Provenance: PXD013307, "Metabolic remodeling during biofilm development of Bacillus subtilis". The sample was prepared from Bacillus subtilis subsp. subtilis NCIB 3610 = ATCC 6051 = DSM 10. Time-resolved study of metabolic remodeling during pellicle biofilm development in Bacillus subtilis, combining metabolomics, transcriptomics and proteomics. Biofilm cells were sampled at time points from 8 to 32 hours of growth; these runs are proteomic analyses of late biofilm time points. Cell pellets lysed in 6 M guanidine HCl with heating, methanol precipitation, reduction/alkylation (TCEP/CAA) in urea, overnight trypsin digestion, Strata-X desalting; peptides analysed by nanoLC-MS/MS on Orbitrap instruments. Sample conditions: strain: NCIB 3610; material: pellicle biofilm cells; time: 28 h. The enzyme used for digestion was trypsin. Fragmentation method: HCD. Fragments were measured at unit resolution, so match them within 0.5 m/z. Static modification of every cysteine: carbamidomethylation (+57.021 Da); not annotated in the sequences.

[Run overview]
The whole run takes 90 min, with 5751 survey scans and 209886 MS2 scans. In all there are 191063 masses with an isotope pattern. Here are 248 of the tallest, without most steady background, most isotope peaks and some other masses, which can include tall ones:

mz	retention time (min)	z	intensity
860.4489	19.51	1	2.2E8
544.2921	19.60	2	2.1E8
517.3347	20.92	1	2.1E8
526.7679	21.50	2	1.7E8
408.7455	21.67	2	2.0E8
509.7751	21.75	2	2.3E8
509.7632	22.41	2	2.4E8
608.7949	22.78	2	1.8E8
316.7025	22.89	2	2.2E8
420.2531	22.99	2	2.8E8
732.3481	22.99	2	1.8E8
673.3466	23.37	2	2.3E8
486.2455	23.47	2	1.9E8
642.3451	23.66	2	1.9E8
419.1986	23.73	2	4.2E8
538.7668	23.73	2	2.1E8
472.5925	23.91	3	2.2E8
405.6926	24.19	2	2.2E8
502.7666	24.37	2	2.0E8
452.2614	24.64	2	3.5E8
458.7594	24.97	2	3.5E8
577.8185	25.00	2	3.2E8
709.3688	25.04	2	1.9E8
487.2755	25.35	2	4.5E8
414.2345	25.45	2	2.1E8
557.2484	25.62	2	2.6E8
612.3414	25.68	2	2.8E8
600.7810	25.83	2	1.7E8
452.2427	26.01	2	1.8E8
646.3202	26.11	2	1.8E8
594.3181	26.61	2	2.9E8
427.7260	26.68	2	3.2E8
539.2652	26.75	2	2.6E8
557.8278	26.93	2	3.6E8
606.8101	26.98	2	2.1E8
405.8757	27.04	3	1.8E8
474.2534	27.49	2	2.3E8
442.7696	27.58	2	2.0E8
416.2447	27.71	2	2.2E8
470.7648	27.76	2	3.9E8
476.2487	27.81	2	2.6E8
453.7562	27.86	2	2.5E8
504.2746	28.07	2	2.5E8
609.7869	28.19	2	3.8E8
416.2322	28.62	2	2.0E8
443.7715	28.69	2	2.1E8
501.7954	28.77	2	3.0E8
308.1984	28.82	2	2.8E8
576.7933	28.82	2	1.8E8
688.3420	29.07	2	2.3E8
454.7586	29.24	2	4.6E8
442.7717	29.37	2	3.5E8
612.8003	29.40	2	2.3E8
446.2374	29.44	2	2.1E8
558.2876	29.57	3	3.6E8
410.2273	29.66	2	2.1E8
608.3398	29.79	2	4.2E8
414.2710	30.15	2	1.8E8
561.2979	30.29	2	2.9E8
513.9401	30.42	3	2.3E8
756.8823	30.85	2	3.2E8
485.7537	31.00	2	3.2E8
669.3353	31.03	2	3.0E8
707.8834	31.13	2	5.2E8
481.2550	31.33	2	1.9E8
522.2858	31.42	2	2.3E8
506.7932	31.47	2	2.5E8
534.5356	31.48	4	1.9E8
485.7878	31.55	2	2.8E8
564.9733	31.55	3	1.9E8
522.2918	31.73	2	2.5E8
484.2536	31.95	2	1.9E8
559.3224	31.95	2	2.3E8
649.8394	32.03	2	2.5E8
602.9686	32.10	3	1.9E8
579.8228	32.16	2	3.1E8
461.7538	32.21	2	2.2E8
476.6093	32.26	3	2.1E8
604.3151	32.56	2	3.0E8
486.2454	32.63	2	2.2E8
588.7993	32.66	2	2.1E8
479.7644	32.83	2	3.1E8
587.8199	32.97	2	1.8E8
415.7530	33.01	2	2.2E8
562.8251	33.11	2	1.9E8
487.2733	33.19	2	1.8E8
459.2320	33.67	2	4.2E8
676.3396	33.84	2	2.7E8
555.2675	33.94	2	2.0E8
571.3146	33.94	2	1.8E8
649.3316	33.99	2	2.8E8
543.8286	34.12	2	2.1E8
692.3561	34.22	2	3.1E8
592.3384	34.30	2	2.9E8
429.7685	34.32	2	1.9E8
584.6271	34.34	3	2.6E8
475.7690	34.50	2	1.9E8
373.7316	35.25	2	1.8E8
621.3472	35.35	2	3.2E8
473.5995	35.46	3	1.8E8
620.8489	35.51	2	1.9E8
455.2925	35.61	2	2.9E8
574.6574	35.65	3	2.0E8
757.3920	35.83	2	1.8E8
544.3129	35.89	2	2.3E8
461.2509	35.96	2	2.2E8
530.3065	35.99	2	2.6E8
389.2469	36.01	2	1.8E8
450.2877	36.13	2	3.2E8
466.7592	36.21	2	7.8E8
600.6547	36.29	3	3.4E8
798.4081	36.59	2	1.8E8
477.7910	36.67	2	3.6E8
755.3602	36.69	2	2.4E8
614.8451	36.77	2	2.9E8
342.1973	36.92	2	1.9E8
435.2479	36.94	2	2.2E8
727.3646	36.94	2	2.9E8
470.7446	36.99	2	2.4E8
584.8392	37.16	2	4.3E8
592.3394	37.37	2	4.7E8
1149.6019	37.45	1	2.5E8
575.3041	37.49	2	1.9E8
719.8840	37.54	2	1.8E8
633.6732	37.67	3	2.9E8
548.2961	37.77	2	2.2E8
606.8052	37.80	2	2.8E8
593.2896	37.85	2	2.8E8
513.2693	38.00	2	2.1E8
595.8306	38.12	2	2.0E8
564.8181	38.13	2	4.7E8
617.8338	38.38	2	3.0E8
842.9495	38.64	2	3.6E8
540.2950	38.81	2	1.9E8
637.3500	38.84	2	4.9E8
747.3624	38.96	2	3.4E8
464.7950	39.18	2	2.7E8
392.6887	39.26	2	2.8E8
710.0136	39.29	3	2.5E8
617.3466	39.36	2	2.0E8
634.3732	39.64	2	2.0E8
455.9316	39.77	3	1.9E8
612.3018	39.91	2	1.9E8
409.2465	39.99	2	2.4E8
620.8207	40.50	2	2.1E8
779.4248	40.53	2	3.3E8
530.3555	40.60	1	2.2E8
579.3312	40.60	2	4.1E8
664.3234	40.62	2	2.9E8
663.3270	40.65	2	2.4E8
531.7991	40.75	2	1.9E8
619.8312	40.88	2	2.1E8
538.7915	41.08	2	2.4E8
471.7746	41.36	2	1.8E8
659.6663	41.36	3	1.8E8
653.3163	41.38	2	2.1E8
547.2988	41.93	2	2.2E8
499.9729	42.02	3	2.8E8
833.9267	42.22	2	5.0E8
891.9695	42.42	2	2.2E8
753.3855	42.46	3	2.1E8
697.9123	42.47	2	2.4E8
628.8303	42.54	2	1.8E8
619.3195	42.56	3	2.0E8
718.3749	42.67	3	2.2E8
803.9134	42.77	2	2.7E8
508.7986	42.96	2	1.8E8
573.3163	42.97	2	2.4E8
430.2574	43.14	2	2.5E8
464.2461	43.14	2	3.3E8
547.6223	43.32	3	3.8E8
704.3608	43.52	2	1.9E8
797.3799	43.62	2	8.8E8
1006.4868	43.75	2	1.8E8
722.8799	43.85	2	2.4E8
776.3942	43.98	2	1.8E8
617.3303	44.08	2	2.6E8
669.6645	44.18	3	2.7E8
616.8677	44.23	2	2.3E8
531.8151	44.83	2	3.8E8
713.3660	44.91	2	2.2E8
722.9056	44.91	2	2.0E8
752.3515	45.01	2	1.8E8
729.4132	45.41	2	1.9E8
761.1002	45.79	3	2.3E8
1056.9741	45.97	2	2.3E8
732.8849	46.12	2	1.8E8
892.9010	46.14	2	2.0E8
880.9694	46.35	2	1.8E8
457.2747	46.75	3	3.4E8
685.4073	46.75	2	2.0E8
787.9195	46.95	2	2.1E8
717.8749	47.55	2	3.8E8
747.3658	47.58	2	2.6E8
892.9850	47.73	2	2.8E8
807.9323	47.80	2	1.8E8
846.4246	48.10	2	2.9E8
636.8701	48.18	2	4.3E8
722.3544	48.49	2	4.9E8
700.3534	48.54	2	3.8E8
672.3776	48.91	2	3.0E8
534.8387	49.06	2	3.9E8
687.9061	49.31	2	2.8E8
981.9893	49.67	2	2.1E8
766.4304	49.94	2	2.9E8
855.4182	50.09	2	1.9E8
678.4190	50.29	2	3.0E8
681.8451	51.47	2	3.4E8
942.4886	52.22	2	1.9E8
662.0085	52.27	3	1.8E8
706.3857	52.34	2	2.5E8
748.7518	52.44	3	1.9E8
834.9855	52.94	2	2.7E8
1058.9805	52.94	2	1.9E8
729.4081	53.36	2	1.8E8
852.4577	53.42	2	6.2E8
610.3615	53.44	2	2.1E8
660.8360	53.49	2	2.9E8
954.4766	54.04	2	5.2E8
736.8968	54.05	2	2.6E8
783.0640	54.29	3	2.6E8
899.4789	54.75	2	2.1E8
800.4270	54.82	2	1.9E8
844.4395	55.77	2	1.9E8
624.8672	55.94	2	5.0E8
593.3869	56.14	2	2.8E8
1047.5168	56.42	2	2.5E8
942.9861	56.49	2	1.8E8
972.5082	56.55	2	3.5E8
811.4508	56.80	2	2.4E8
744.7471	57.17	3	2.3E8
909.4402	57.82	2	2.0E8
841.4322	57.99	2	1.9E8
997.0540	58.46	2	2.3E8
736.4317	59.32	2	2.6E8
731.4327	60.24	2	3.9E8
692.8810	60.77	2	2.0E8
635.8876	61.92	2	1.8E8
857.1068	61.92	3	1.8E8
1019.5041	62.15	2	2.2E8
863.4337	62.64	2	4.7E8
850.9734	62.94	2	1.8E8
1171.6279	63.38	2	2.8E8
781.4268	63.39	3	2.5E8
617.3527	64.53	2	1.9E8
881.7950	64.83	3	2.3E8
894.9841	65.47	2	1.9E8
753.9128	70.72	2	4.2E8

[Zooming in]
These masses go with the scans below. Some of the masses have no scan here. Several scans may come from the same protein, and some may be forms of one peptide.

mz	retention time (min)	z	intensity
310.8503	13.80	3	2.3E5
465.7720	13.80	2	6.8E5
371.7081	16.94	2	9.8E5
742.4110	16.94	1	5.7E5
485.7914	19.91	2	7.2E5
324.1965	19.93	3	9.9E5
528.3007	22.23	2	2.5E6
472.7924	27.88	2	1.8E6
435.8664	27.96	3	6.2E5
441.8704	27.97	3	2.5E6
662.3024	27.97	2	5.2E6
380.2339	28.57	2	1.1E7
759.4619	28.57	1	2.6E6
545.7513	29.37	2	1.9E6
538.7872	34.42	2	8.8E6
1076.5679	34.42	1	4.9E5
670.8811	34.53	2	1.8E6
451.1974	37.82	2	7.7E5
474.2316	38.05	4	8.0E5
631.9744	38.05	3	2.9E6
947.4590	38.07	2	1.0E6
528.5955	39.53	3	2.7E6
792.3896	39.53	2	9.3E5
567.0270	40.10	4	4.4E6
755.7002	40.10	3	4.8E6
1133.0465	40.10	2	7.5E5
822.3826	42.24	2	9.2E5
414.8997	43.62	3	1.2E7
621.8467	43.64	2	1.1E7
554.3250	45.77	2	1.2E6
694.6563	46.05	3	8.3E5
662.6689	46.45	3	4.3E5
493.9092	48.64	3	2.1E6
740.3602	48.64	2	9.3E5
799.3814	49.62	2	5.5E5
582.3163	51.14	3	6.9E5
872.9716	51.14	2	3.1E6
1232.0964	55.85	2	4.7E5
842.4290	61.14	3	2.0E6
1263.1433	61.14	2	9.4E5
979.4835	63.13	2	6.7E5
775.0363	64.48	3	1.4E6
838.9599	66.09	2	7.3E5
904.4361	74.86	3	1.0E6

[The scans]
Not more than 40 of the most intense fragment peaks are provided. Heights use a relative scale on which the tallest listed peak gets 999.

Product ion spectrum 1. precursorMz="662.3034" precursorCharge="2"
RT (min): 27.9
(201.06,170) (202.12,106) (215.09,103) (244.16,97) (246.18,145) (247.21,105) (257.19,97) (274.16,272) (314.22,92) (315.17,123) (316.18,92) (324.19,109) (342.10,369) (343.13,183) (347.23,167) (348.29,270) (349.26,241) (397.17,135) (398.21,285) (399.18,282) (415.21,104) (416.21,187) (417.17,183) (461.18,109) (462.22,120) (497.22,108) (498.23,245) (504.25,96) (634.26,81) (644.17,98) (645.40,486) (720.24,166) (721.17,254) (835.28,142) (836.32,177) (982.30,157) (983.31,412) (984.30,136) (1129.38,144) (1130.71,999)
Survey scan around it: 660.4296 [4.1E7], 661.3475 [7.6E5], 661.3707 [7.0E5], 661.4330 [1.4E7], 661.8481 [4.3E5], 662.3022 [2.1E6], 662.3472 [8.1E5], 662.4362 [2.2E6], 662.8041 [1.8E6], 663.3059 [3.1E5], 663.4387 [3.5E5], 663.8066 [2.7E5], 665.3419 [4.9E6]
Annotated peaks: 274.16 [y2] | 504.25 [y4] | 720.24 [y6] | 835.28 [y7] | 982.30 [y8] | 1129.38 [y9] | 342.10 [b3] | 461.18 [a4]
Best candidate: GHFFDSETEVR
Reliability: 0.99
Source protein: Oligosaccharides import ATP-binding protein MsmX (msmX, P94360)

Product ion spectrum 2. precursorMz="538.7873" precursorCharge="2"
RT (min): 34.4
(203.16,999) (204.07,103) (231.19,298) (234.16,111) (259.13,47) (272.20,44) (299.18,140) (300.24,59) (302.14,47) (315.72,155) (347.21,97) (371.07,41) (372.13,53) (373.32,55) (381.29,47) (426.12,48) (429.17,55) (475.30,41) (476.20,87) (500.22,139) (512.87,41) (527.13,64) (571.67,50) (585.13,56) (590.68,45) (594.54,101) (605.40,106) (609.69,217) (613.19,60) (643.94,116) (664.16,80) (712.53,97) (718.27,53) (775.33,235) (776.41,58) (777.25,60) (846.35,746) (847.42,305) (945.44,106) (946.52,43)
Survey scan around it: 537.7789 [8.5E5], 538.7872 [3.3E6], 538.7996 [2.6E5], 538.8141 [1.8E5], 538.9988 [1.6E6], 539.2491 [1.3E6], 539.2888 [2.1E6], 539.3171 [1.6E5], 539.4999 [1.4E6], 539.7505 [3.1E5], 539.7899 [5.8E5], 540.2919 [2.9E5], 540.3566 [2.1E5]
Annotated peaks: 234.16 [y2] | 347.21 [y3] | 476.20 [y4] | 605.40 [y5] | 718.27 [y6] | 775.33 [y7] | 846.35 [y8] | 945.44 [y9] | 231.19 [b2] | 302.14 [b3] | 203.16 [a2] | 776.41 [y7 M+1] | 847.42 [y8 M+1] | 946.52 [y9 M+1]
Best candidate: MVAGLEEISK
Reliability: 0.99
Source protein: Oligosaccharides import ATP-binding protein MsmX (msmX, P94360)

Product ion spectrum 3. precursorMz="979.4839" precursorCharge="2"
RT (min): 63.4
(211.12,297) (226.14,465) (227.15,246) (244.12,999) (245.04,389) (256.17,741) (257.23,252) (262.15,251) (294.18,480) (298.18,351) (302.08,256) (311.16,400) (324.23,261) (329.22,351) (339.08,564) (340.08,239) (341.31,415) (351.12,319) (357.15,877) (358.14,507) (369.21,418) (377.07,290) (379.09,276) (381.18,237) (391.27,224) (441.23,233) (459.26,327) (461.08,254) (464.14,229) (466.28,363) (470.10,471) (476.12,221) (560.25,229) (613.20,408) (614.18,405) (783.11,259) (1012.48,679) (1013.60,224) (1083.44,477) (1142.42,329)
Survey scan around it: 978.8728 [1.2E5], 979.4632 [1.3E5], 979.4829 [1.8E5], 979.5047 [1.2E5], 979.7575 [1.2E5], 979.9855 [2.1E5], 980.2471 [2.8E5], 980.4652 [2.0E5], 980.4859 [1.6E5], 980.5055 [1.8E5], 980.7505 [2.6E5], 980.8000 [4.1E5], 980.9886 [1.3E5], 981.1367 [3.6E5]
Annotated peaks: 294.18 [y2] | 466.28 [y4] | 613.20 [y5] | 783.11 [y7] | 244.12 [b2] | 357.15 [b3] | 470.10 [b4] | 391.27 [y3-H2O] | 226.14 [b2-H2O] | 339.08 [b3-H2O] | 329.22 [a3]
Best candidate: ENILLFSDENGIFGDFK
Reliability: 0.90
Source protein: Uncharacterized protein YhzB (yhzB, O31588)

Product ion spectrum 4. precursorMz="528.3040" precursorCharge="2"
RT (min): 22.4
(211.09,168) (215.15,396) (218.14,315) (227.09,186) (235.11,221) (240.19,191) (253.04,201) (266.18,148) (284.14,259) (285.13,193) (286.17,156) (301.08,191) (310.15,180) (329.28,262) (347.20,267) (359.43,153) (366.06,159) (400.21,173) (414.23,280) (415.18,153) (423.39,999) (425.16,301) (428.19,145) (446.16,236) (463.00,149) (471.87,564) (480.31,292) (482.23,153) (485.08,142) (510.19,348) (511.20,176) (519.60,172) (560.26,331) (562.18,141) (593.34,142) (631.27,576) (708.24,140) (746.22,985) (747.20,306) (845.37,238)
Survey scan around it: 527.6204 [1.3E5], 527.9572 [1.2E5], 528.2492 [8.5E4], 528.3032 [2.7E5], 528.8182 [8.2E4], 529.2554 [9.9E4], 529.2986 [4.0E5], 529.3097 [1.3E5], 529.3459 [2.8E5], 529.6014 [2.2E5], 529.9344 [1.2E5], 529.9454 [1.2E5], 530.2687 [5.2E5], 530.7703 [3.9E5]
Annotated peaks: 284.14 [y2] | 480.31 [y4] | 593.34 [y5] | 708.24 [y6] | 845.37 [y7] | 423.39 [y7 2+] | 471.87 [y8 2+] | 211.09 [b2] | 266.18 [y2-H2O] | 519.60 [p-H2O 2+]
Best candidate: LPHDIPVHK
Reliability: 0.99
Source protein: Uncharacterized protein YqgN (yqgN, P54491)

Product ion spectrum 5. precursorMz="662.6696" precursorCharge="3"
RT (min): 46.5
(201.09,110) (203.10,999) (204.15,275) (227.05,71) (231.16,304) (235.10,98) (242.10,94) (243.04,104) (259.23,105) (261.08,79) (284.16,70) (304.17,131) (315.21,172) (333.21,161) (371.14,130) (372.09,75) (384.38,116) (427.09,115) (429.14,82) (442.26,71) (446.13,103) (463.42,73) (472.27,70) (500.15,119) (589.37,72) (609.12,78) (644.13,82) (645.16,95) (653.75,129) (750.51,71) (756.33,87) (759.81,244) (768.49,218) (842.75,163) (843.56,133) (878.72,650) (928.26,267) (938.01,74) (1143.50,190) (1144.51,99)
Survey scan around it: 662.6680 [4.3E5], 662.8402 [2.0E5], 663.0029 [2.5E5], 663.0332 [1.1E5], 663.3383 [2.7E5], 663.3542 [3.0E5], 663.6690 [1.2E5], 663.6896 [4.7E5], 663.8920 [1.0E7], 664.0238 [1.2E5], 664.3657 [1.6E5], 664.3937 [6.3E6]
Annotated peaks: 333.21 [y3] | 446.13 [y4] | 609.12 [y5] | 756.33 [y6] | 1143.50 [y10] | 842.75 [y15 2+] | 878.72 [y16 2+] | 231.16 [b2] | 472.27 [b5] | 315.21 [y3-H2O] | 284.16 [b3-H2O] | 203.10 [a2] | 928.26 [y17 2+ or y8] | 1144.51 [y10 M+1]
Best candidate: MVAGLEEISKGDFYIEGK
Reliability: 0.99
Source protein: Oligosaccharides import ATP-binding protein MsmX (msmX, P94360)

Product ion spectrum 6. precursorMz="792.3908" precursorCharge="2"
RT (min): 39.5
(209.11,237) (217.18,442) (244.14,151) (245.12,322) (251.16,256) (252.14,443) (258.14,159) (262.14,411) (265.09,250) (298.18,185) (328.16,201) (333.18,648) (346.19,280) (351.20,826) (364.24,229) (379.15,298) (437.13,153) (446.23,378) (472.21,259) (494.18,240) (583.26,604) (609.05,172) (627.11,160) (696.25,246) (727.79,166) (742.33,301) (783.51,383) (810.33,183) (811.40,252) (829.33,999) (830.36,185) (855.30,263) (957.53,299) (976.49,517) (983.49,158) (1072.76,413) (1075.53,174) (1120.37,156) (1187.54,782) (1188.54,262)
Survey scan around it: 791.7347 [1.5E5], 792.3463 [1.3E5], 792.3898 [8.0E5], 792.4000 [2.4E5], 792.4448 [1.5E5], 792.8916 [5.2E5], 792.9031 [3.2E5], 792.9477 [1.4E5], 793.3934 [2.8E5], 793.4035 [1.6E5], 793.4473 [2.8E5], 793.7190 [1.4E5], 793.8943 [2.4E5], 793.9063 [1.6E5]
Annotated peaks: 262.14 [y2] | 333.18 [y3] | 446.23 [y4] | 583.26 [y5] | 696.25 [y6] | 810.33 [y7] | 957.53 [y8] | 1187.54 [y10] | 727.79 [y13 2+] | 298.18 [b3] | 627.11 [b6] | 244.14 [y2-H2O] | 245.12 [y2-NH3] | 209.11 [b2-H2O] | 379.15 [b4-H2O] | 494.18 [b5-H2O] | 983.49 [b9-H2O] | 783.51 [p-H2O 2+] | 1188.54 [y10 M+1]
Best candidate: EPAVDDFNLHIADK
Reliability: 0.99
Source protein: Oligosaccharides import ATP-binding protein MsmX (msmX, P94360)

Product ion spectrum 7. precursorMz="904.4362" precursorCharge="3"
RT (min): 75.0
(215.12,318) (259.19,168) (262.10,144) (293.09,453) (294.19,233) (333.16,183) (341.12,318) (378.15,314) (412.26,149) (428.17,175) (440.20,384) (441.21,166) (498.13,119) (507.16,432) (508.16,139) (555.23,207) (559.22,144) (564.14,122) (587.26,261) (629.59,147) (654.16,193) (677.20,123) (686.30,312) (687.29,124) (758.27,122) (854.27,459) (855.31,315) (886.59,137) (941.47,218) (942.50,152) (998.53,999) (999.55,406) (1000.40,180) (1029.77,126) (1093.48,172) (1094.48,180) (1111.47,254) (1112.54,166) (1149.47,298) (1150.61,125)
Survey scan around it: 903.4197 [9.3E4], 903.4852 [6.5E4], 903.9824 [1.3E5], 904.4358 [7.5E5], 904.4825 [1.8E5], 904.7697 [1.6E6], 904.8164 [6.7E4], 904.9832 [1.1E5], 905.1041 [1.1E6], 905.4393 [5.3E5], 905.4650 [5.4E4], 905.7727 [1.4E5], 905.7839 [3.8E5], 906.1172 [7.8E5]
Annotated peaks: 294.19 [y2] | 441.21 [y3] | 555.23 [y4] | 686.30 [y5] | 854.27 [y7] | 941.47 [y8] | 998.53 [y9] | 1111.47 [y10] | 1029.77 [y19 2+] | 215.12 [b2] | 378.15 [b3] | 507.16 [b4] | 654.16 [b5] | 1093.48 [b9] | 508.16 [b4 M+1] | 687.29 [y5 M+1] | 855.31 [y7 M+1] | 942.50 [y8 M+1] | 999.55 [y9 M+1] | 1112.54 [y10 M+1]
Best candidate: DVYEFPENVFVGGFIGSPAMNFFK
Reliability: 0.99
Source protein: Oligosaccharides import ATP-binding protein MsmX (msmX, P94360)

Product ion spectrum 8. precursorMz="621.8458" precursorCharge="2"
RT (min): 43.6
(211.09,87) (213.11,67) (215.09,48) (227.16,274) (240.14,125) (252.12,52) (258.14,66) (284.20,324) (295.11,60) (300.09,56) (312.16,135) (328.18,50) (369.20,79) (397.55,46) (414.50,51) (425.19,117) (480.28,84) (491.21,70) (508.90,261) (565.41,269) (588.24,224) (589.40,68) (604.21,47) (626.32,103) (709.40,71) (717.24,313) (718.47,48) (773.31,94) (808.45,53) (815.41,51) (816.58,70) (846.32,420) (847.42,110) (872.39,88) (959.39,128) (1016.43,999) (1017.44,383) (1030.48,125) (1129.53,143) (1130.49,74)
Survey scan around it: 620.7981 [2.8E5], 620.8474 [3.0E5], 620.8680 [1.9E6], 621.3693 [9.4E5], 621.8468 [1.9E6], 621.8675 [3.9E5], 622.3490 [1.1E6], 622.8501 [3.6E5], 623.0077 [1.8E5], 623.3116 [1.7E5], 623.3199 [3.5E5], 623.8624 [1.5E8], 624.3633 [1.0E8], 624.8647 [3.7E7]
Annotated peaks: 312.16 [y2] | 425.19 [y3] | 588.24 [y4] | 717.24 [y5] | 846.32 [y6] | 959.39 [y7] | 480.28 [y7 2+] | 1016.43 [y8] | 508.90 [y8 2+] | 1129.53 [y9] | 565.41 [y9 2+] | 227.16 [b2] | 284.20 [b3] | 295.11 [y2-NH3] | 369.20 [a4] | 589.40 [y4 M+1] | 847.42 [y6 M+1] | 1017.44 [y8 M+1] | 1130.49 [y9 M+1]
Best candidate: ILGLEEYLHR
Reliability: 0.99
Source protein: Oligosaccharides import ATP-binding protein MsmX (msmX, P94360)

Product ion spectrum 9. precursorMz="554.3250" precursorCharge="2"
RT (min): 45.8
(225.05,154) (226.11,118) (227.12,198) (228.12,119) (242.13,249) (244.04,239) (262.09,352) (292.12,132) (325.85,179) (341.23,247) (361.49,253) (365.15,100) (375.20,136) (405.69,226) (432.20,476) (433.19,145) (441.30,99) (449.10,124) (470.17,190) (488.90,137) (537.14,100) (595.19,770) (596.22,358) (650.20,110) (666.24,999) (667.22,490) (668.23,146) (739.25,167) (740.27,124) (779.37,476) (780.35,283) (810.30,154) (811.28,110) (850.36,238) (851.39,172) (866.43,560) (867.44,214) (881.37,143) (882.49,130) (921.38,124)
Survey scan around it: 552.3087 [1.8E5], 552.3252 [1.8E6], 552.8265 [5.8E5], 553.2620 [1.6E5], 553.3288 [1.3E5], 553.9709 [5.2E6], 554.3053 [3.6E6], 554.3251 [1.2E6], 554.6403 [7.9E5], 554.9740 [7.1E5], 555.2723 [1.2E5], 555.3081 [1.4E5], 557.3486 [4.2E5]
Annotated peaks: 365.15 [y3] | 666.24 [y6] | 779.37 [y7] | 866.43 [y8] | 242.13 [b2] | 225.05 [b2-NH3] | 667.22 [y6 M+1] | 780.35 [y7 M+1] | 867.44 [y8 M+1]
Best candidate: LQSLSTLFAK
Reliability: 0.90
Source protein: Uncharacterized protein YabS (yabS, P37561)

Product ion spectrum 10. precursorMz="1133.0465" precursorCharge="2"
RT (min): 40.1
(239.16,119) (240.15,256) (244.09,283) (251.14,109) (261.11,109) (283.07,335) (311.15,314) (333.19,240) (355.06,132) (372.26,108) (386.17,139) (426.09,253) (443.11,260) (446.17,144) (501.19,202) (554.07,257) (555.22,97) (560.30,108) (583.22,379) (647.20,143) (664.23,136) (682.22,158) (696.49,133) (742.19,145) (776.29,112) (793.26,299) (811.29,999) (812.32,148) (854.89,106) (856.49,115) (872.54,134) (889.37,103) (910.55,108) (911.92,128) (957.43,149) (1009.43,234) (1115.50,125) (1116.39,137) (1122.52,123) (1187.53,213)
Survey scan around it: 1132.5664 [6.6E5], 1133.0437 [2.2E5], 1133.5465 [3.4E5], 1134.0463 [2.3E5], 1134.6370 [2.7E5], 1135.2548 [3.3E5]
Relative to scan 6, this peptide measures about 681.31 Da heavier. Shared peaks include scan 6's y3, y4, y5, y8 and y10.
Annotated peaks: 333.19 [y3] | 446.17 [y4] | 583.22 [y5] | 957.43 [y8] | 1187.53 [y10] | 856.49 [y15 2+] | 311.15 [b2] | 426.09 [b3] | 554.07 [b4] | 682.22 [b5] | 811.29 [b6] | 910.55 [b15 2+] | 244.09 [y2-H2O] | 664.23 [b5-H2O] | 793.26 [b6-H2O] | 283.07 [a2] | 555.22 [b4 M+1] | 812.32 [b6 M+1]
Best candidate: FYDQKEPAVDDFNLHIADK
Reliability: 0.99
Source protein: Oligosaccharides import ATP-binding protein MsmX (msmX, P94360)

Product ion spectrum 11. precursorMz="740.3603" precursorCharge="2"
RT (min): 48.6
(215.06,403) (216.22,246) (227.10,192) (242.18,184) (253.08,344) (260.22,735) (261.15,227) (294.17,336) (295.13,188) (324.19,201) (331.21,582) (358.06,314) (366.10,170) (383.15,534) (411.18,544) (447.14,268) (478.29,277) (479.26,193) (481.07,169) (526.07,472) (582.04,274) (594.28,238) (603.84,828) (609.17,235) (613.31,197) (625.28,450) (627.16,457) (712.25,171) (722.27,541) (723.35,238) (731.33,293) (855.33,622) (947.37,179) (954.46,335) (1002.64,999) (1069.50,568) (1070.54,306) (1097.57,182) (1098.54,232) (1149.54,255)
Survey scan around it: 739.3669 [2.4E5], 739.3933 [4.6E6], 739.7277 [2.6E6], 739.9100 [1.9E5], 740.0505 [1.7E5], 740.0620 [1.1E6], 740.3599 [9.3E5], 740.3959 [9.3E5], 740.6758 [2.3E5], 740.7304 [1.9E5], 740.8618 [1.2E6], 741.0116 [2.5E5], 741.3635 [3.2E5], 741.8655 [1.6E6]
Annotated peaks: 260.22 [y2] | 331.21 [y3] | 478.29 [y4] | 625.28 [y5] | 954.46 [y8] | 1069.50 [y9] | 603.84 [y10 2+] | 411.18 [b4] | 526.07 [b5] | 627.16 [b6] | 855.33 [b8] | 1149.54 [b10] | 242.18 [y2-H2O] | 609.17 [b6-H2O] | 722.27 [b7-H2O] | 383.15 [a4] | 731.33 [p-H2O 2+] | 1070.54 [y9 M+1]
Best candidate: DSAHDTIDFFALK
Reliability: 0.99
Source protein: Uncharacterized protein YhzB (yhzB, O31588)

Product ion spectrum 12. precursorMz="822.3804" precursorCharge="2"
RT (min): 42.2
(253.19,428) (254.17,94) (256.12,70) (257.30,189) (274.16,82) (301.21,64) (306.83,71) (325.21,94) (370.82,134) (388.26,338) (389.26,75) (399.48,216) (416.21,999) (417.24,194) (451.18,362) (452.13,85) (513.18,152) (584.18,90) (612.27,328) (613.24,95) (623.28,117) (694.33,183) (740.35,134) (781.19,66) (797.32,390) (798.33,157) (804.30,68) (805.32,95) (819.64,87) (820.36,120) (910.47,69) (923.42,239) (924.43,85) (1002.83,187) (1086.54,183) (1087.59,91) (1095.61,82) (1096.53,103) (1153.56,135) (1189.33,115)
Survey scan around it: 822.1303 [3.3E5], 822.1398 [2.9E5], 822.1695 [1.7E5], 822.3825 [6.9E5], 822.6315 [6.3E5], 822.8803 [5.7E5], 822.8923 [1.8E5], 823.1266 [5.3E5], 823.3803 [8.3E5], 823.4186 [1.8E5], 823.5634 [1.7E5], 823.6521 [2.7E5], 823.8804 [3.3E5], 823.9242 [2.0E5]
Annotated peaks: none made
Best candidate: unassigned

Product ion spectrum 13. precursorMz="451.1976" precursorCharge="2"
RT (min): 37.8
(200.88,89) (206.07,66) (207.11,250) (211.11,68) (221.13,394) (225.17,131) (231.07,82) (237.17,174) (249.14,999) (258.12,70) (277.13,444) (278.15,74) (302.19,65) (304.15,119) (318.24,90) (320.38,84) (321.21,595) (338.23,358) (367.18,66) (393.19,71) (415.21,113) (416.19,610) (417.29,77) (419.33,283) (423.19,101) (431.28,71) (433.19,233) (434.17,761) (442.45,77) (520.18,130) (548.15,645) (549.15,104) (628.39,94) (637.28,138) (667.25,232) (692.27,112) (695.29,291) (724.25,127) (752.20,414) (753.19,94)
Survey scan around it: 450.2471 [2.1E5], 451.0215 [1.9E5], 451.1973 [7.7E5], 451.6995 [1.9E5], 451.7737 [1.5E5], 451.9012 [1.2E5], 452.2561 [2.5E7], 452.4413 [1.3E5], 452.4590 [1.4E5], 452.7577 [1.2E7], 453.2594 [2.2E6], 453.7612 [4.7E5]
Annotated peaks: 207.11 [y2] | 304.15 [b2] | 419.33 [b3] | 548.15 [b4] | 695.29 [b5] | 752.20 [b6] | 549.15 [b4 M+1] | 753.19 [b6 M+1]
Best candidate: RFDEFGM
Reliability: 0.95
Source protein: Uncharacterized protein YabS (yabS, P37561)

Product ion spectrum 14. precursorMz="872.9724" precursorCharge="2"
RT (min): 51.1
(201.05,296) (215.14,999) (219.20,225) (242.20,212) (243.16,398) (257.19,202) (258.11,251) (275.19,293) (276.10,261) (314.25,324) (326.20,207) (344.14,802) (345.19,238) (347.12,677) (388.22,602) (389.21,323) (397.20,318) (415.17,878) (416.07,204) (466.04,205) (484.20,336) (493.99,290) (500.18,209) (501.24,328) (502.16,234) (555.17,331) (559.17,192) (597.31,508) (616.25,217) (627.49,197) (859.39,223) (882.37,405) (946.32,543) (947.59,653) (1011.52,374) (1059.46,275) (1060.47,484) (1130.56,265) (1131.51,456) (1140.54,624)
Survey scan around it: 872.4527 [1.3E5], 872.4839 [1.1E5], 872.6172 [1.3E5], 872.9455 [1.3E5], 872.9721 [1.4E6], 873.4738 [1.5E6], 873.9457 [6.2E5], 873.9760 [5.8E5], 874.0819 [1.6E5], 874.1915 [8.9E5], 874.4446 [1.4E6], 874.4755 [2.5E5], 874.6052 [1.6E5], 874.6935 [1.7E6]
Annotated peaks: 275.19 [y2] | 388.22 [y3] | 501.24 [y4] | 616.25 [y5] | 859.39 [y7] | 946.32 [y8] | 1059.46 [y9] | 1130.56 [y10] | 215.14 [b2] | 344.14 [b3] | 415.17 [b4] | 257.19 [y2-H2O] | 258.11 [y2-NH3] | 326.20 [b3-H2O] | 397.20 [b4-H2O] | 597.31 [b6-H2O] | 500.18 [a5] | 416.07 [b4 M+1]
Best candidate: TLEALSALSNEDILQK
Reliability: 0.98
Source protein: Uncharacterized protein YqgN (yqgN, P54491)

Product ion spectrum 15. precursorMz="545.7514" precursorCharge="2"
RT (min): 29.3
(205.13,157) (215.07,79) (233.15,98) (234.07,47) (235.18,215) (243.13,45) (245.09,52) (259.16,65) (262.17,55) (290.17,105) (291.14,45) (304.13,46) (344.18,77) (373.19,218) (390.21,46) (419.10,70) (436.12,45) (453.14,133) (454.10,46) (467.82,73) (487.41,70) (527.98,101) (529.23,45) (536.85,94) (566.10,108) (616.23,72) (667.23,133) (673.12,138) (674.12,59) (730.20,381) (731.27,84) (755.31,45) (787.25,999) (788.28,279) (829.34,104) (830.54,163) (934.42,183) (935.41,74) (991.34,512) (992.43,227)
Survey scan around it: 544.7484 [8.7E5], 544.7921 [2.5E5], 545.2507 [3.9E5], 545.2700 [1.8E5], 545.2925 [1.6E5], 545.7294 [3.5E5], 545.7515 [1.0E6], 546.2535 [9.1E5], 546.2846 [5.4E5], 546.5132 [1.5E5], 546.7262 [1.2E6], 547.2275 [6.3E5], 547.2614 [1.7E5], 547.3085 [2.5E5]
Annotated peaks: 290.17 [y2] | 453.14 [y3] | 616.23 [y4] | 673.12 [y5] | 730.20 [y6] | 787.25 [y7] | 934.42 [y8] | 467.82 [y8 2+] | 991.34 [y9] | 304.13 [b3] | 436.12 [y3-NH3] | 390.21 [a5] | 536.85 [p-H2O 2+] | 454.10 [y3 M+1] | 674.12 [y5 M+1] | 731.27 [y6 M+1] | 788.28 [y7 M+1] | 935.41 [y8 M+1] | 992.43 [y9 M+1]
Best candidate: VGFGGGYYDR
Reliability: 0.99
Source protein: Uncharacterized protein YqgN (yqgN, P54491)

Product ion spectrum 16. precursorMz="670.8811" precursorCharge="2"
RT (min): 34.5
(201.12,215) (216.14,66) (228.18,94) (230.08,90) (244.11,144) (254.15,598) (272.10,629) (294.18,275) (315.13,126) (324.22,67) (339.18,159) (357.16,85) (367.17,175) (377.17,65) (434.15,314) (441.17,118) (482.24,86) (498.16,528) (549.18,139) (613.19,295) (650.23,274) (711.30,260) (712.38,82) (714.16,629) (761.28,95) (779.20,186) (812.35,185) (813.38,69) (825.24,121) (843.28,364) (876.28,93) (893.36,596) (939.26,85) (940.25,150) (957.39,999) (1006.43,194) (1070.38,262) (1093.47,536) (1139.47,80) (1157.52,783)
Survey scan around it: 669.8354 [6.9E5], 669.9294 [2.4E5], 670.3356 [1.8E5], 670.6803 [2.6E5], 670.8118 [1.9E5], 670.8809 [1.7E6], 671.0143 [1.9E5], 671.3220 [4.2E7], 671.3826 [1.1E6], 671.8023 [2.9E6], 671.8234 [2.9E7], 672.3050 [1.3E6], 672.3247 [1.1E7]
Annotated peaks: 711.30 [y7] | 812.35 [y8] | 201.12 [b2] | 712.38 [y7 M+1] | 813.38 [y8 M+1]
Best candidate: LSTGGITPTGPAIR
Reliability: 0.60
Runners-up: another sequence or form 0.40
Source protein: Uncharacterized protein YabS (yabS, P37561), if the peptide is right

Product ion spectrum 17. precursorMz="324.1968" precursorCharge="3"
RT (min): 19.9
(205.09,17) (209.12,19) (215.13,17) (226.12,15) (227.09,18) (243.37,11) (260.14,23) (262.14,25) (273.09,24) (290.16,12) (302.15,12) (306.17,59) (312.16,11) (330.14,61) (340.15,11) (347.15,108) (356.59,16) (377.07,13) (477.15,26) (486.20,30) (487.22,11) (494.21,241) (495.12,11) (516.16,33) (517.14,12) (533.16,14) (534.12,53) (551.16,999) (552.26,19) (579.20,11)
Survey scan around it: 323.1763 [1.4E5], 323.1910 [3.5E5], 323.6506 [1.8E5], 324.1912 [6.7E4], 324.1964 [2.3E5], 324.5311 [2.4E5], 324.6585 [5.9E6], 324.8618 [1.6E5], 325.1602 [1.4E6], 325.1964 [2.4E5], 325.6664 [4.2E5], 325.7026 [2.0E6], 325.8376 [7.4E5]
Annotated peaks: 486.20 [y4] | 347.15 [b6-H2O 2+ or y6-H2O 2+] | 487.22 [y4 M+1]
Best candidate: KMPKPEIK
Reliability: 0.90
Source protein: Oligosaccharides import ATP-binding protein MsmX (msmX, P94360)

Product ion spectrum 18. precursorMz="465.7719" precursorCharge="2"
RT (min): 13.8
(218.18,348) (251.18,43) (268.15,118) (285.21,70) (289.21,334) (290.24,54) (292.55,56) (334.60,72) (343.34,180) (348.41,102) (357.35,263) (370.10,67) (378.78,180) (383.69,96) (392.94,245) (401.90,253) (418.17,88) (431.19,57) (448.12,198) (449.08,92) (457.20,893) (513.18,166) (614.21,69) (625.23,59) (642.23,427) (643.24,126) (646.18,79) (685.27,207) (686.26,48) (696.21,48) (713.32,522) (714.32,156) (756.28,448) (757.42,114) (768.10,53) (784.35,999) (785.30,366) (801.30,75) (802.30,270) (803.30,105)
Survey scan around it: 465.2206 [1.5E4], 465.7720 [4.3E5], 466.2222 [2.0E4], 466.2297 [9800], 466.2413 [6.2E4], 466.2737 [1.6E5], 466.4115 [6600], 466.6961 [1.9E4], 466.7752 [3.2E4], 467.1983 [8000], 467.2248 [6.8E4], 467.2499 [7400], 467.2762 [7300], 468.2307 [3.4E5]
Annotated peaks: 218.18 [y2] | 289.21 [y3] | 418.17 [y4] | 646.18 [y6] | 802.30 [y7] | 401.90 [y7 2+] | 285.21 [b2] | 513.18 [b4] | 642.23 [b5] | 713.32 [b6] | 357.35 [b6 2+] | 784.35 [b7] | 268.15 [b2-NH3] | 625.23 [b5-NH3] | 696.21 [b6-NH3] | 614.21 [a5] | 392.94 [b7 2+ or y7-H2O 2+] | 643.24 [b5 M+1] | 714.32 [b6 M+1] | 785.30 [b7 M+1] | 803.30 [y7 M+1]
Best candidate: KRVEEAAK
Reliability: 0.99
Source protein: Oligosaccharides import ATP-binding protein MsmX (msmX, P94360)

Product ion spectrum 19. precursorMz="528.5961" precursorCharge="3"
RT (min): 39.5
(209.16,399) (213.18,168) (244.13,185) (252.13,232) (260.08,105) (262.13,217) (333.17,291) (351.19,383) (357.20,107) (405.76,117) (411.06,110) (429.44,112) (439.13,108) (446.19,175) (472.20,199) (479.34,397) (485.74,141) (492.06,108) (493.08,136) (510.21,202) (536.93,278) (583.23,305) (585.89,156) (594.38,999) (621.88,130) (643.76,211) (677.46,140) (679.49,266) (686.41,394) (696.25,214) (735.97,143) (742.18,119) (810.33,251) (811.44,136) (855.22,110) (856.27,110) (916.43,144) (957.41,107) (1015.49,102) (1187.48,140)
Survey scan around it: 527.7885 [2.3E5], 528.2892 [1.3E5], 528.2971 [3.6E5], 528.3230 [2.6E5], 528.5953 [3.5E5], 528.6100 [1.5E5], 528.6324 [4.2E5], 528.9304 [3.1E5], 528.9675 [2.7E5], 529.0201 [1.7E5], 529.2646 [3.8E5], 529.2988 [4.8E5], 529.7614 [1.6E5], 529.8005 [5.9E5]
The same neutral mass as scan 6, at another charge and at about the same time. The peaks in common include that scan's y2, y3, y4, y5, y6, y7, y8 and y10.
Annotated peaks: 262.13 [y2] | 333.17 [y3] | 446.19 [y4] | 583.23 [y5] | 696.25 [y6] | 810.33 [y7] | 405.76 [y7 2+] | 957.41 [y8] | 479.34 [y8 2+] | 536.93 [y9 2+] | 1187.48 [y10] | 594.38 [y10 2+] | 643.76 [y11 2+] | 679.49 [y12 2+] | 485.74 [y13 3+] | 244.13 [y2-H2O] | 811.44 [y7 M+1]
Best candidate: EPAVDDFNLHIADK
Reliability: 0.99
Source protein: Oligosaccharides import ATP-binding protein MsmX (msmX, P94360)

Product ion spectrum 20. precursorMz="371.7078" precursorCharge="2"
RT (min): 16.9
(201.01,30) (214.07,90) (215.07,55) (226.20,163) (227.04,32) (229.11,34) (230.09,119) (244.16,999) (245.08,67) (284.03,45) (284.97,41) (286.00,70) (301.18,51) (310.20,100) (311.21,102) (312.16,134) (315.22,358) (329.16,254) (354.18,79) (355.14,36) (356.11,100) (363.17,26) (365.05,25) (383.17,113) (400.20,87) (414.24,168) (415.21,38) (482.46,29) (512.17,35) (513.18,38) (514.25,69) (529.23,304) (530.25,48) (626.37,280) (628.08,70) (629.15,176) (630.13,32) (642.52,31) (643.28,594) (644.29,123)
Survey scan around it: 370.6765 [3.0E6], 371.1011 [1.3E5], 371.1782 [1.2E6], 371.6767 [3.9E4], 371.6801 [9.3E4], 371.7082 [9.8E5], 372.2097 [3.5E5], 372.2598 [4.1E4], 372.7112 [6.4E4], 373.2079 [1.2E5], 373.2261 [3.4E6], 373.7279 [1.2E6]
Annotated peaks: 244.16 [y2] | 315.22 [y3] | 414.24 [y4] | 529.23 [y5] | 643.28 [y6] | 214.07 [b2] | 329.16 [b3] | 226.20 [y2-H2O] | 512.17 [y5-NH3] | 626.37 [y6-NH3] | 311.21 [b3-H2O] | 312.16 [b3-NH3] | 301.18 [a3] | 400.20 [a4] | 415.21 [y4 M+1] | 530.25 [y5 M+1] | 644.29 [y6 M+1]
Best candidate: VNDVAPK
Reliability: 0.99
Source protein: Oligosaccharides import ATP-binding protein MsmX (msmX, P94360)

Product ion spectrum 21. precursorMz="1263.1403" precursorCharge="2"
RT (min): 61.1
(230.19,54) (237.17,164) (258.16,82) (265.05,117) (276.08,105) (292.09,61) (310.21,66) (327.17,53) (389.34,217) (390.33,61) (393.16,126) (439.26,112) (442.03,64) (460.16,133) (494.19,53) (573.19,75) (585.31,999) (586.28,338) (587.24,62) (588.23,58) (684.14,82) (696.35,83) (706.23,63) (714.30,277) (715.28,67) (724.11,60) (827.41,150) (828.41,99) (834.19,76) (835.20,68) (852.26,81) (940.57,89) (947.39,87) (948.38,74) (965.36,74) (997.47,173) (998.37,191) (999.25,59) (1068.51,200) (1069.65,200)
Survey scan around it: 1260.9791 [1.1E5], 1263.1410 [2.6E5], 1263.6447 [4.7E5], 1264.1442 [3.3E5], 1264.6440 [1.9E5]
Annotated peaks: 276.08 [y2] | 389.34 [y3] | 585.31 [y5] | 714.30 [y6] | 827.41 [y7] | 940.57 [y8] | 997.47 [y9] | 1068.51 [y10] | 265.05 [b2] | 393.16 [b3] | 494.19 [b4] | 724.11 [b6] | 852.26 [b7] | 965.36 [b8] | 258.16 [y2-H2O] | 696.35 [y6-H2O] | 706.23 [b6-H2O] | 834.19 [b7-H2O] | 947.39 [b8-H2O] | 237.17 [a2] | 390.33 [y3 M+1] | 586.28 [y5 M+1] | 715.28 [y6 M+1] | 828.41 [y7 M+1]
Best candidate: TYQTDDQLETVYAGLLEPVIEK
Reliability: 0.99
Source protein: Uncharacterized protein YqgN (yqgN, P54491)

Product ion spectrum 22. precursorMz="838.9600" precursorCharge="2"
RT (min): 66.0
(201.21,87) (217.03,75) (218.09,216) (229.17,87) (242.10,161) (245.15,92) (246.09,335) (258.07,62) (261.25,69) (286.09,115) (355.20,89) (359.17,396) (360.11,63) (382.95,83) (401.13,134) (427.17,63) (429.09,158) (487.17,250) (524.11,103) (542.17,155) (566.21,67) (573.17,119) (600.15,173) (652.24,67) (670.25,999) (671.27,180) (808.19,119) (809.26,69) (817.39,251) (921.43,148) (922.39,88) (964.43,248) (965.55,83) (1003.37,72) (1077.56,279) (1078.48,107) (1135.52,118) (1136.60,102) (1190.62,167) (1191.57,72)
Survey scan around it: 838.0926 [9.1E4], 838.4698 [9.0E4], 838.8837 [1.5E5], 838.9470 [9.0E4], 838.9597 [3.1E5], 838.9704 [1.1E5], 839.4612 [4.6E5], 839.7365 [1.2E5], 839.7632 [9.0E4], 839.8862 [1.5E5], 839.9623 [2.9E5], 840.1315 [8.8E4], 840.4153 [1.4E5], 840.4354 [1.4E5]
Annotated peaks: 573.17 [y5] | 670.25 [y6] | 817.39 [y7] | 964.43 [y8] | 1077.56 [y9] | 1190.62 [y10] | 246.09 [b2] | 359.17 [b3] | 487.17 [b4] | 600.15 [b5] | 258.07 [y2-H2O] | 652.24 [y6-H2O] | 218.09 [a2] | 360.11 [b3 M+1] | 671.27 [y6 M+1] | 965.55 [y8 M+1] | 1078.48 [y9 M+1] | 1191.57 [y10 M+1]
Best candidate: NMLQIIFFPPSIEK
Reliability: 0.99
Source protein: Uncharacterized protein YhzB (yhzB, O31588)

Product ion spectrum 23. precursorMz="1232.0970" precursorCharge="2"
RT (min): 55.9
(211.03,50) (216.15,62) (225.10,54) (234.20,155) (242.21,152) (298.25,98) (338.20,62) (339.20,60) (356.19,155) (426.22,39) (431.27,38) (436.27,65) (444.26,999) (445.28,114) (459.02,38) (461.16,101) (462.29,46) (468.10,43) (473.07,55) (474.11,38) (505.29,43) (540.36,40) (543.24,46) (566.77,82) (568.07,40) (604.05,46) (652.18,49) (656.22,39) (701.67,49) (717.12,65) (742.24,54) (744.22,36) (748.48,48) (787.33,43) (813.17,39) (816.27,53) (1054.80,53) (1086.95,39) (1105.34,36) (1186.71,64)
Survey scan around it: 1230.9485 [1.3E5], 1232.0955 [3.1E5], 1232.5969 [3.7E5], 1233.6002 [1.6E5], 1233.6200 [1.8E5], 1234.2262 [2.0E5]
Annotated peaks: 234.20 [y2] | 444.26 [y4] | 543.24 [y5] | 787.33 [y7] | 242.21 [b2] | 356.19 [b3] | 540.36 [b5] | 816.27 [b7] | 216.15 [y2-H2O] | 426.22 [y4-H2O] | 225.10 [b2-NH3] | 338.20 [b3-H2O] | 436.27 [b4-NH3] | 1186.71 [b11-H2O] | 445.28 [y4 M+1]
Best candidate: QLNPSFEGETTPMEDMLVPISK
Reliability: 0.90
Source protein: Uncharacterized protein YhzB (yhzB, O31588)

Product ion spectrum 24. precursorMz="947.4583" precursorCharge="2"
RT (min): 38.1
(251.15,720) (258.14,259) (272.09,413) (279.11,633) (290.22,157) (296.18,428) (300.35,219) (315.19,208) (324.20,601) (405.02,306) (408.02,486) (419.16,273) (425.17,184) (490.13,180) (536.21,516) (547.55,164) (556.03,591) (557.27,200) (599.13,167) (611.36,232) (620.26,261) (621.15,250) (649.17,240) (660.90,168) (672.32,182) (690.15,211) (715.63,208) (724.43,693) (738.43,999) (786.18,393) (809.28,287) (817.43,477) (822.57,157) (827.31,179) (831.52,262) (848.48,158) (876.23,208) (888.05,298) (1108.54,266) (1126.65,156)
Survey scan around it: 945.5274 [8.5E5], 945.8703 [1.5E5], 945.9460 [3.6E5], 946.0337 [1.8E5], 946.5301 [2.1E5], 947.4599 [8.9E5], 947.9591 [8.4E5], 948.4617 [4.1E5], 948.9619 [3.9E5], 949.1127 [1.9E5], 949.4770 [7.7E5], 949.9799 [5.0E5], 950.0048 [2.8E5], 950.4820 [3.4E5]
Annotated peaks: 419.16 [y3] | 556.03 [y4] | 1108.54 [y10] | 279.11 [b2] | 408.02 [b3] | 536.21 [b4] | 649.17 [b5] | 786.18 [b6] | 620.26 [b11 2+] | 738.43 [b13 2+] | 831.52 [b14 2+] | 888.05 [b15 2+] | 251.15 [a2]
Best candidate: MFEQIHGGTHTVHWLT
Reliability: 0.99
Source protein: Uncharacterized protein YhzB (yhzB, O31588)

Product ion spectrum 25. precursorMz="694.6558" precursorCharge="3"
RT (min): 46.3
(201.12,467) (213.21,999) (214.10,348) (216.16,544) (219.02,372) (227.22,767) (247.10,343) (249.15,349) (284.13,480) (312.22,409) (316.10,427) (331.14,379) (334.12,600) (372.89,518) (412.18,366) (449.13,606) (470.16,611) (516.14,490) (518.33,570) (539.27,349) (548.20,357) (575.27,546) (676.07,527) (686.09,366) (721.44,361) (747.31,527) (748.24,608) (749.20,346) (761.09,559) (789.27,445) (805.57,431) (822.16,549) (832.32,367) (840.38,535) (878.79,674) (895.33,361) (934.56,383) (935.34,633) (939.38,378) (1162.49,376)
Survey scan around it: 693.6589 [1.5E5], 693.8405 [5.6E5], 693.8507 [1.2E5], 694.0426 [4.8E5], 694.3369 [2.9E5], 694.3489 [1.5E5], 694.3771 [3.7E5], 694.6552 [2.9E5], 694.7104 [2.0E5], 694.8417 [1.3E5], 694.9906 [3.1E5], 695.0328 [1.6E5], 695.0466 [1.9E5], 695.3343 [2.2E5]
Annotated peaks: none made
Best candidate: not identified

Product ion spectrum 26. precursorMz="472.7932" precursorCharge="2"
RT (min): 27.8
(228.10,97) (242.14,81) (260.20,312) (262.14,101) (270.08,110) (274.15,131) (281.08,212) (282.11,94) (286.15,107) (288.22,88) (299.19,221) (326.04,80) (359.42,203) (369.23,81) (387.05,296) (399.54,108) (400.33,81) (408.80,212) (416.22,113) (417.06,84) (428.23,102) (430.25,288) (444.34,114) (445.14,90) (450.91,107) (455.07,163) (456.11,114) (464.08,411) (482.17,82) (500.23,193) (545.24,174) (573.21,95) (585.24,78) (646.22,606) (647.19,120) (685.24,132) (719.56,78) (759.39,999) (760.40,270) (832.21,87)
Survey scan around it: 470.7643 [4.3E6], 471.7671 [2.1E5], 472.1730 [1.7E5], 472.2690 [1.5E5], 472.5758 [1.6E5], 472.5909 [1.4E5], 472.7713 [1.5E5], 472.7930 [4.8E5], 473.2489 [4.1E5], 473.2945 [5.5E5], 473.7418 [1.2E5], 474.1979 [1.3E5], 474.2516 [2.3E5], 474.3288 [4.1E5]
Annotated peaks: 260.20 [y2] | 430.25 [y4] | 545.24 [y5] | 646.22 [y6] | 759.39 [y7] | 444.34 [y8 2+] | 299.19 [b3] | 685.24 [b7] | 242.14 [y2-H2O] | 281.08 [b3-H2O] | 464.08 [p-H2O 2+] | 647.19 [y6 M+1] | 760.40 [y7 M+1]
Best candidate: GKLTDGLIK
Reliability: 0.99
Source protein: Oligosaccharides import ATP-binding protein MsmX (msmX, P94360)

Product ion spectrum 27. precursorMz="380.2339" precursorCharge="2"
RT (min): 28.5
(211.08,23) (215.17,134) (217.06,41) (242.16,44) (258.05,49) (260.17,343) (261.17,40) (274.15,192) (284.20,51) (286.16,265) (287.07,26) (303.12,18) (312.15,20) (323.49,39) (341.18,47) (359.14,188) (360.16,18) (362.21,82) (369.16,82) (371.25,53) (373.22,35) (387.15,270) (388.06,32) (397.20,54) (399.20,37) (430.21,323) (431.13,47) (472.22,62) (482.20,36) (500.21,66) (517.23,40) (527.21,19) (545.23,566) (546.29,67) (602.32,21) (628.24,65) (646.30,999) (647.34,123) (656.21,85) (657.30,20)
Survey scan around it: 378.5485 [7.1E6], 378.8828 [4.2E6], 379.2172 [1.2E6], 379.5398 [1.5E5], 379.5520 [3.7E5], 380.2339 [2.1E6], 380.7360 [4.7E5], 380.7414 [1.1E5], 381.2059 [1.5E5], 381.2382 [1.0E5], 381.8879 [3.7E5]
Against scan 26, the neutral mass is about 185.12 Da lighter. The peaks in common include scan 26's y2, y4, y5 and y6. Moved by the same mass: that scan's b7 to 500.21 (b5 here).
Annotated peaks: 260.17 [y2] | 373.22 [y3] | 430.21 [y4] | 545.23 [y5] | 646.30 [y6] | 215.17 [b2] | 387.15 [b4] | 500.21 [b5] | 242.16 [y2-H2O] | 628.24 [y6-H2O] | 312.15 [b3-H2O] | 369.16 [b4-H2O] | 482.20 [b5-H2O] | 359.14 [a4] | 472.22 [a5] | 371.25 [p-H2O 2+] | 388.06 [b4 M+1] | 431.13 [y4 M+1] | 546.29 [y5 M+1] | 647.34 [y6 M+1]
Best candidate: LTDGLIK
Reliability: 0.99
Source protein: Oligosaccharides import ATP-binding protein MsmX (msmX, P94360)

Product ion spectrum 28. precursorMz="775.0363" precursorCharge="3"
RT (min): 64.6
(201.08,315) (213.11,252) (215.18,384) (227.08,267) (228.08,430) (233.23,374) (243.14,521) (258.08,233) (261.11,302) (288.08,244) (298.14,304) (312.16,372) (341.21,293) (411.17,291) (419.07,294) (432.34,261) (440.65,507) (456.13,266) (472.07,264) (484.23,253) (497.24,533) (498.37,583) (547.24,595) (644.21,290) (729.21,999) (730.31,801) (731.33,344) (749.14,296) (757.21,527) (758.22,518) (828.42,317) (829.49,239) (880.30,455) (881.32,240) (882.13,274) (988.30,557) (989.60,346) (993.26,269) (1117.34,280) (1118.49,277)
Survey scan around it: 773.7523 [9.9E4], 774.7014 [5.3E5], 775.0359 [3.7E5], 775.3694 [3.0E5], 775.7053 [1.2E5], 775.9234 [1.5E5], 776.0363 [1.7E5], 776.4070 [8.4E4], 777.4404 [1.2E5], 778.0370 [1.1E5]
Annotated peaks: none made
Best candidate: no reliable match

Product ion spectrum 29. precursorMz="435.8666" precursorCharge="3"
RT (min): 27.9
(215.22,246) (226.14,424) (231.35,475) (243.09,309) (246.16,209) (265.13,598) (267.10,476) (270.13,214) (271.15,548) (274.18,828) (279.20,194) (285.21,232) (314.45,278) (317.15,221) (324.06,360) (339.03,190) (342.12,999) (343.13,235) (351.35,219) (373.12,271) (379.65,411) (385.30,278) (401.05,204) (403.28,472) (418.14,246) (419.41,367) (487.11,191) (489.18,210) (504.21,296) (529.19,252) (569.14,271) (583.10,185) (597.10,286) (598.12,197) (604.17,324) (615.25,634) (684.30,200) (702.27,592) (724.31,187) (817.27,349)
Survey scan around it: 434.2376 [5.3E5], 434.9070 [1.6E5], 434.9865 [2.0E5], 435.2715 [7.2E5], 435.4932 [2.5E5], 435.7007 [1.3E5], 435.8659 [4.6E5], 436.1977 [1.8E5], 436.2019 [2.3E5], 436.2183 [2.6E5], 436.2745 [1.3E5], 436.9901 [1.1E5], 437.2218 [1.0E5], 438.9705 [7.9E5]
Annotated peaks: 274.18 [y2] | 403.28 [y3] | 504.21 [y4] | 615.25 [y5] | 702.27 [y6] | 817.27 [y7] | 342.12 [b3] | 489.18 [b4] | 604.17 [b5] | 684.30 [y6-H2O] | 324.06 [b3-H2O]
Best candidate: GHFFDSE[Dehydrated]TEVR
Reliability: 0.45
Runners-up: GHFFDS[Dehydrated]ETEVR 0.35; another sequence or form 0.20
Source protein: Oligosaccharides import ATP-binding protein MsmX (msmX, P94360)

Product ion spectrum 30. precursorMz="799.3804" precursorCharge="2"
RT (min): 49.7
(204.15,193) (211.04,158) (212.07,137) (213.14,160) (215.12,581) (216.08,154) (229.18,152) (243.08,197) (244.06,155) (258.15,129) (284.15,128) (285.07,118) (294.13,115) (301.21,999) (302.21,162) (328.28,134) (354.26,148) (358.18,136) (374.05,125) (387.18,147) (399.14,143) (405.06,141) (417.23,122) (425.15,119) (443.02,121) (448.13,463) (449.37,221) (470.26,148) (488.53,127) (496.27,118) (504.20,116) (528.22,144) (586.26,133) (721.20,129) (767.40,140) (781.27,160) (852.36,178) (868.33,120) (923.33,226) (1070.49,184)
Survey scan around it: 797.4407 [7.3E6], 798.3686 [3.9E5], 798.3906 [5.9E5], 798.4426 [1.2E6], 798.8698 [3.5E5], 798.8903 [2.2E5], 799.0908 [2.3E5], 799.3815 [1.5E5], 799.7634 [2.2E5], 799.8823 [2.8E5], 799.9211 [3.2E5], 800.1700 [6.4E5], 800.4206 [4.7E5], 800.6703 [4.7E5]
Annotated peaks: 204.15 [y2] | 301.21 [y3] | 448.13 [y4] | 721.20 [y6] | 852.36 [y7] | 923.33 [y8] | 1070.49 [y9] | 399.14 [b4] | 528.22 [b5] | 284.15 [y3-NH3]
Best candidate: IGNNEFAMCIFPGK
Reliability: 0.99
Source protein: Uncharacterized protein YabS (yabS, P37561)

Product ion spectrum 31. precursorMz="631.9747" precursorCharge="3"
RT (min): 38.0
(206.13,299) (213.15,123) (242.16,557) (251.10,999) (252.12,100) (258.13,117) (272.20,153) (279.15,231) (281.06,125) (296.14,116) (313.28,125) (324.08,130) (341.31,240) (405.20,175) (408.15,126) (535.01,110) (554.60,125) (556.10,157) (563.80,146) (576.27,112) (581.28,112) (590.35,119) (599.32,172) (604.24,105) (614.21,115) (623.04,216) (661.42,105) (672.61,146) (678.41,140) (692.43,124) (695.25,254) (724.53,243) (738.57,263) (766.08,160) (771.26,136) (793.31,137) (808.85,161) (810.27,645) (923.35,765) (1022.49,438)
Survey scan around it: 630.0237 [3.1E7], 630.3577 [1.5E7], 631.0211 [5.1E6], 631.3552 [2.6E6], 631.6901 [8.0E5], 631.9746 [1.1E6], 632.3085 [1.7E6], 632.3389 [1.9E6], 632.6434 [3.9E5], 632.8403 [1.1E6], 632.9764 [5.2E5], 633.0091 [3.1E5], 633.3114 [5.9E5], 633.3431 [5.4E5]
Same neutral mass as scan 24, at another charge and at about the same time. The peaks in common include scan 24's b2, b3, b13 2+ and y4.
Annotated peaks: 556.10 [y4] | 808.85 [y14 2+] | 279.15 [b2] | 408.15 [b3] | 738.57 [b13 2+] | 251.10 [a2] | 554.60 [y10 2+ or b14 3+]
Best candidate: MFEQIHGGTHTVHWLT
Reliability: 0.90
Source protein: Uncharacterized protein YhzB (yhzB, O31588)

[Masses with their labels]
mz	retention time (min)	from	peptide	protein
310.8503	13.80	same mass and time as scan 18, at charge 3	KRVEEAAK	msmX
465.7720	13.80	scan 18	KRVEEAAK	msmX
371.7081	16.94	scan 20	VNDVAPK	msmX
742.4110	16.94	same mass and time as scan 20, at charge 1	VNDVAPK	msmX
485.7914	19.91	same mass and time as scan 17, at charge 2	KMPKPEIK	msmX
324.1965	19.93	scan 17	KMPKPEIK	msmX
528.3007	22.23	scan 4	LPHDIPVHK	yqgN
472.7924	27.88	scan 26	GKLTDGLIK	msmX
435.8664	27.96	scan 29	GHFFDSE[Dehydrated]TEVR (site uncertain)	msmX
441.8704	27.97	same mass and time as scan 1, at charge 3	GHFFDSETEVR	msmX
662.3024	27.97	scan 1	GHFFDSETEVR	msmX
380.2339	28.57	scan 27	LTDGLIK	msmX
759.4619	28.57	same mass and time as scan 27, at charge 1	LTDGLIK	msmX
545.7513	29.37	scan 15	VGFGGGYYDR	yqgN
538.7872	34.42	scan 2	MVAGLEEISK	msmX
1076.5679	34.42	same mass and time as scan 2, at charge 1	MVAGLEEISK	msmX
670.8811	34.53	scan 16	LSTGGITPTGPAIR (uncertain)	yabS, if the peptide is right
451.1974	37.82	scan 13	RFDEFGM	yabS
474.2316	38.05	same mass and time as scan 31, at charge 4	MFEQIHGGTHTVHWLT	yhzB
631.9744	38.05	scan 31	MFEQIHGGTHTVHWLT	yhzB
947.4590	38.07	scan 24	MFEQIHGGTHTVHWLT	yhzB
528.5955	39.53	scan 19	EPAVDDFNLHIADK	msmX
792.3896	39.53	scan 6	EPAVDDFNLHIADK	msmX
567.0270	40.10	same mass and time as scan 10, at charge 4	FYDQKEPAVDDFNLHIADK	msmX
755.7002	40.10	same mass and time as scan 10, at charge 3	FYDQKEPAVDDFNLHIADK	msmX
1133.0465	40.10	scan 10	FYDQKEPAVDDFNLHIADK	msmX
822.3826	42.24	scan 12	unassigned	-
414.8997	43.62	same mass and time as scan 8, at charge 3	ILGLEEYLHR	msmX
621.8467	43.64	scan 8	ILGLEEYLHR	msmX
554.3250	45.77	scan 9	LQSLSTLFAK	yabS
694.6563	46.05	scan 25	unassigned	-
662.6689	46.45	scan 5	MVAGLEEISKGDFYIEGK	msmX
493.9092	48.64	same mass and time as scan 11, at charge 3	DSAHDTIDFFALK	yhzB
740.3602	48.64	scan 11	DSAHDTIDFFALK	yhzB
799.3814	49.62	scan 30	IGNNEFAMCIFPGK	yabS
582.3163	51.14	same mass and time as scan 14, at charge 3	TLEALSALSNEDILQK	yqgN
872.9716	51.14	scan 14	TLEALSALSNEDILQK	yqgN
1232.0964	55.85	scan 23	QLNPSFEGETTPMEDMLVPISK	yhzB
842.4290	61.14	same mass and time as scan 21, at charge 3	TYQTDDQLETVYAGLLEPVIEK	yqgN
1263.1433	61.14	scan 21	TYQTDDQLETVYAGLLEPVIEK	yqgN
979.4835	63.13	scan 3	ENILLFSDENGIFGDFK	yhzB
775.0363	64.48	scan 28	unassigned	-
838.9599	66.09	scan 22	NMLQIIFFPPSIEK	yhzB
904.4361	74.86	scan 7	DVYEFPENVFVGGFIGSPAMNFFK	msmX

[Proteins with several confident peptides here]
- Scans 1, 2, 5, 6, 7, 8, 10, 17, 18, 19, 20, 26, 27 and 29: 12 peptides of Oligosaccharides import ATP-binding protein MsmX (msmX, P94360). These scans cover residues 12-30, 49-66, 68-74, 105-130, 221-253 and 353-363 of its 365 residues.
- Scans 3, 11, 22, 23, 24 and 31: 5 peptides of Uncharacterized protein YhzB (yhzB, O31588). These scans cover residues 70-91, 99-111, 136-152, 166-179 and 192-207 of its 207 residues.
- Scans 4, 14, 15 and 21: 4 peptides of Uncharacterized protein YqgN (yqgN, P54491). These scans cover residues 9-24, 86-107, 133-142 and 167-175 of its 187 residues.
- Scans 9, 13 and 30: 3 peptides of Uncharacterized protein YabS (yabS, P37561). These scans cover residues 167-180, 194-203 and 239-245 of its 245 residues. Scan 16 may belong here too.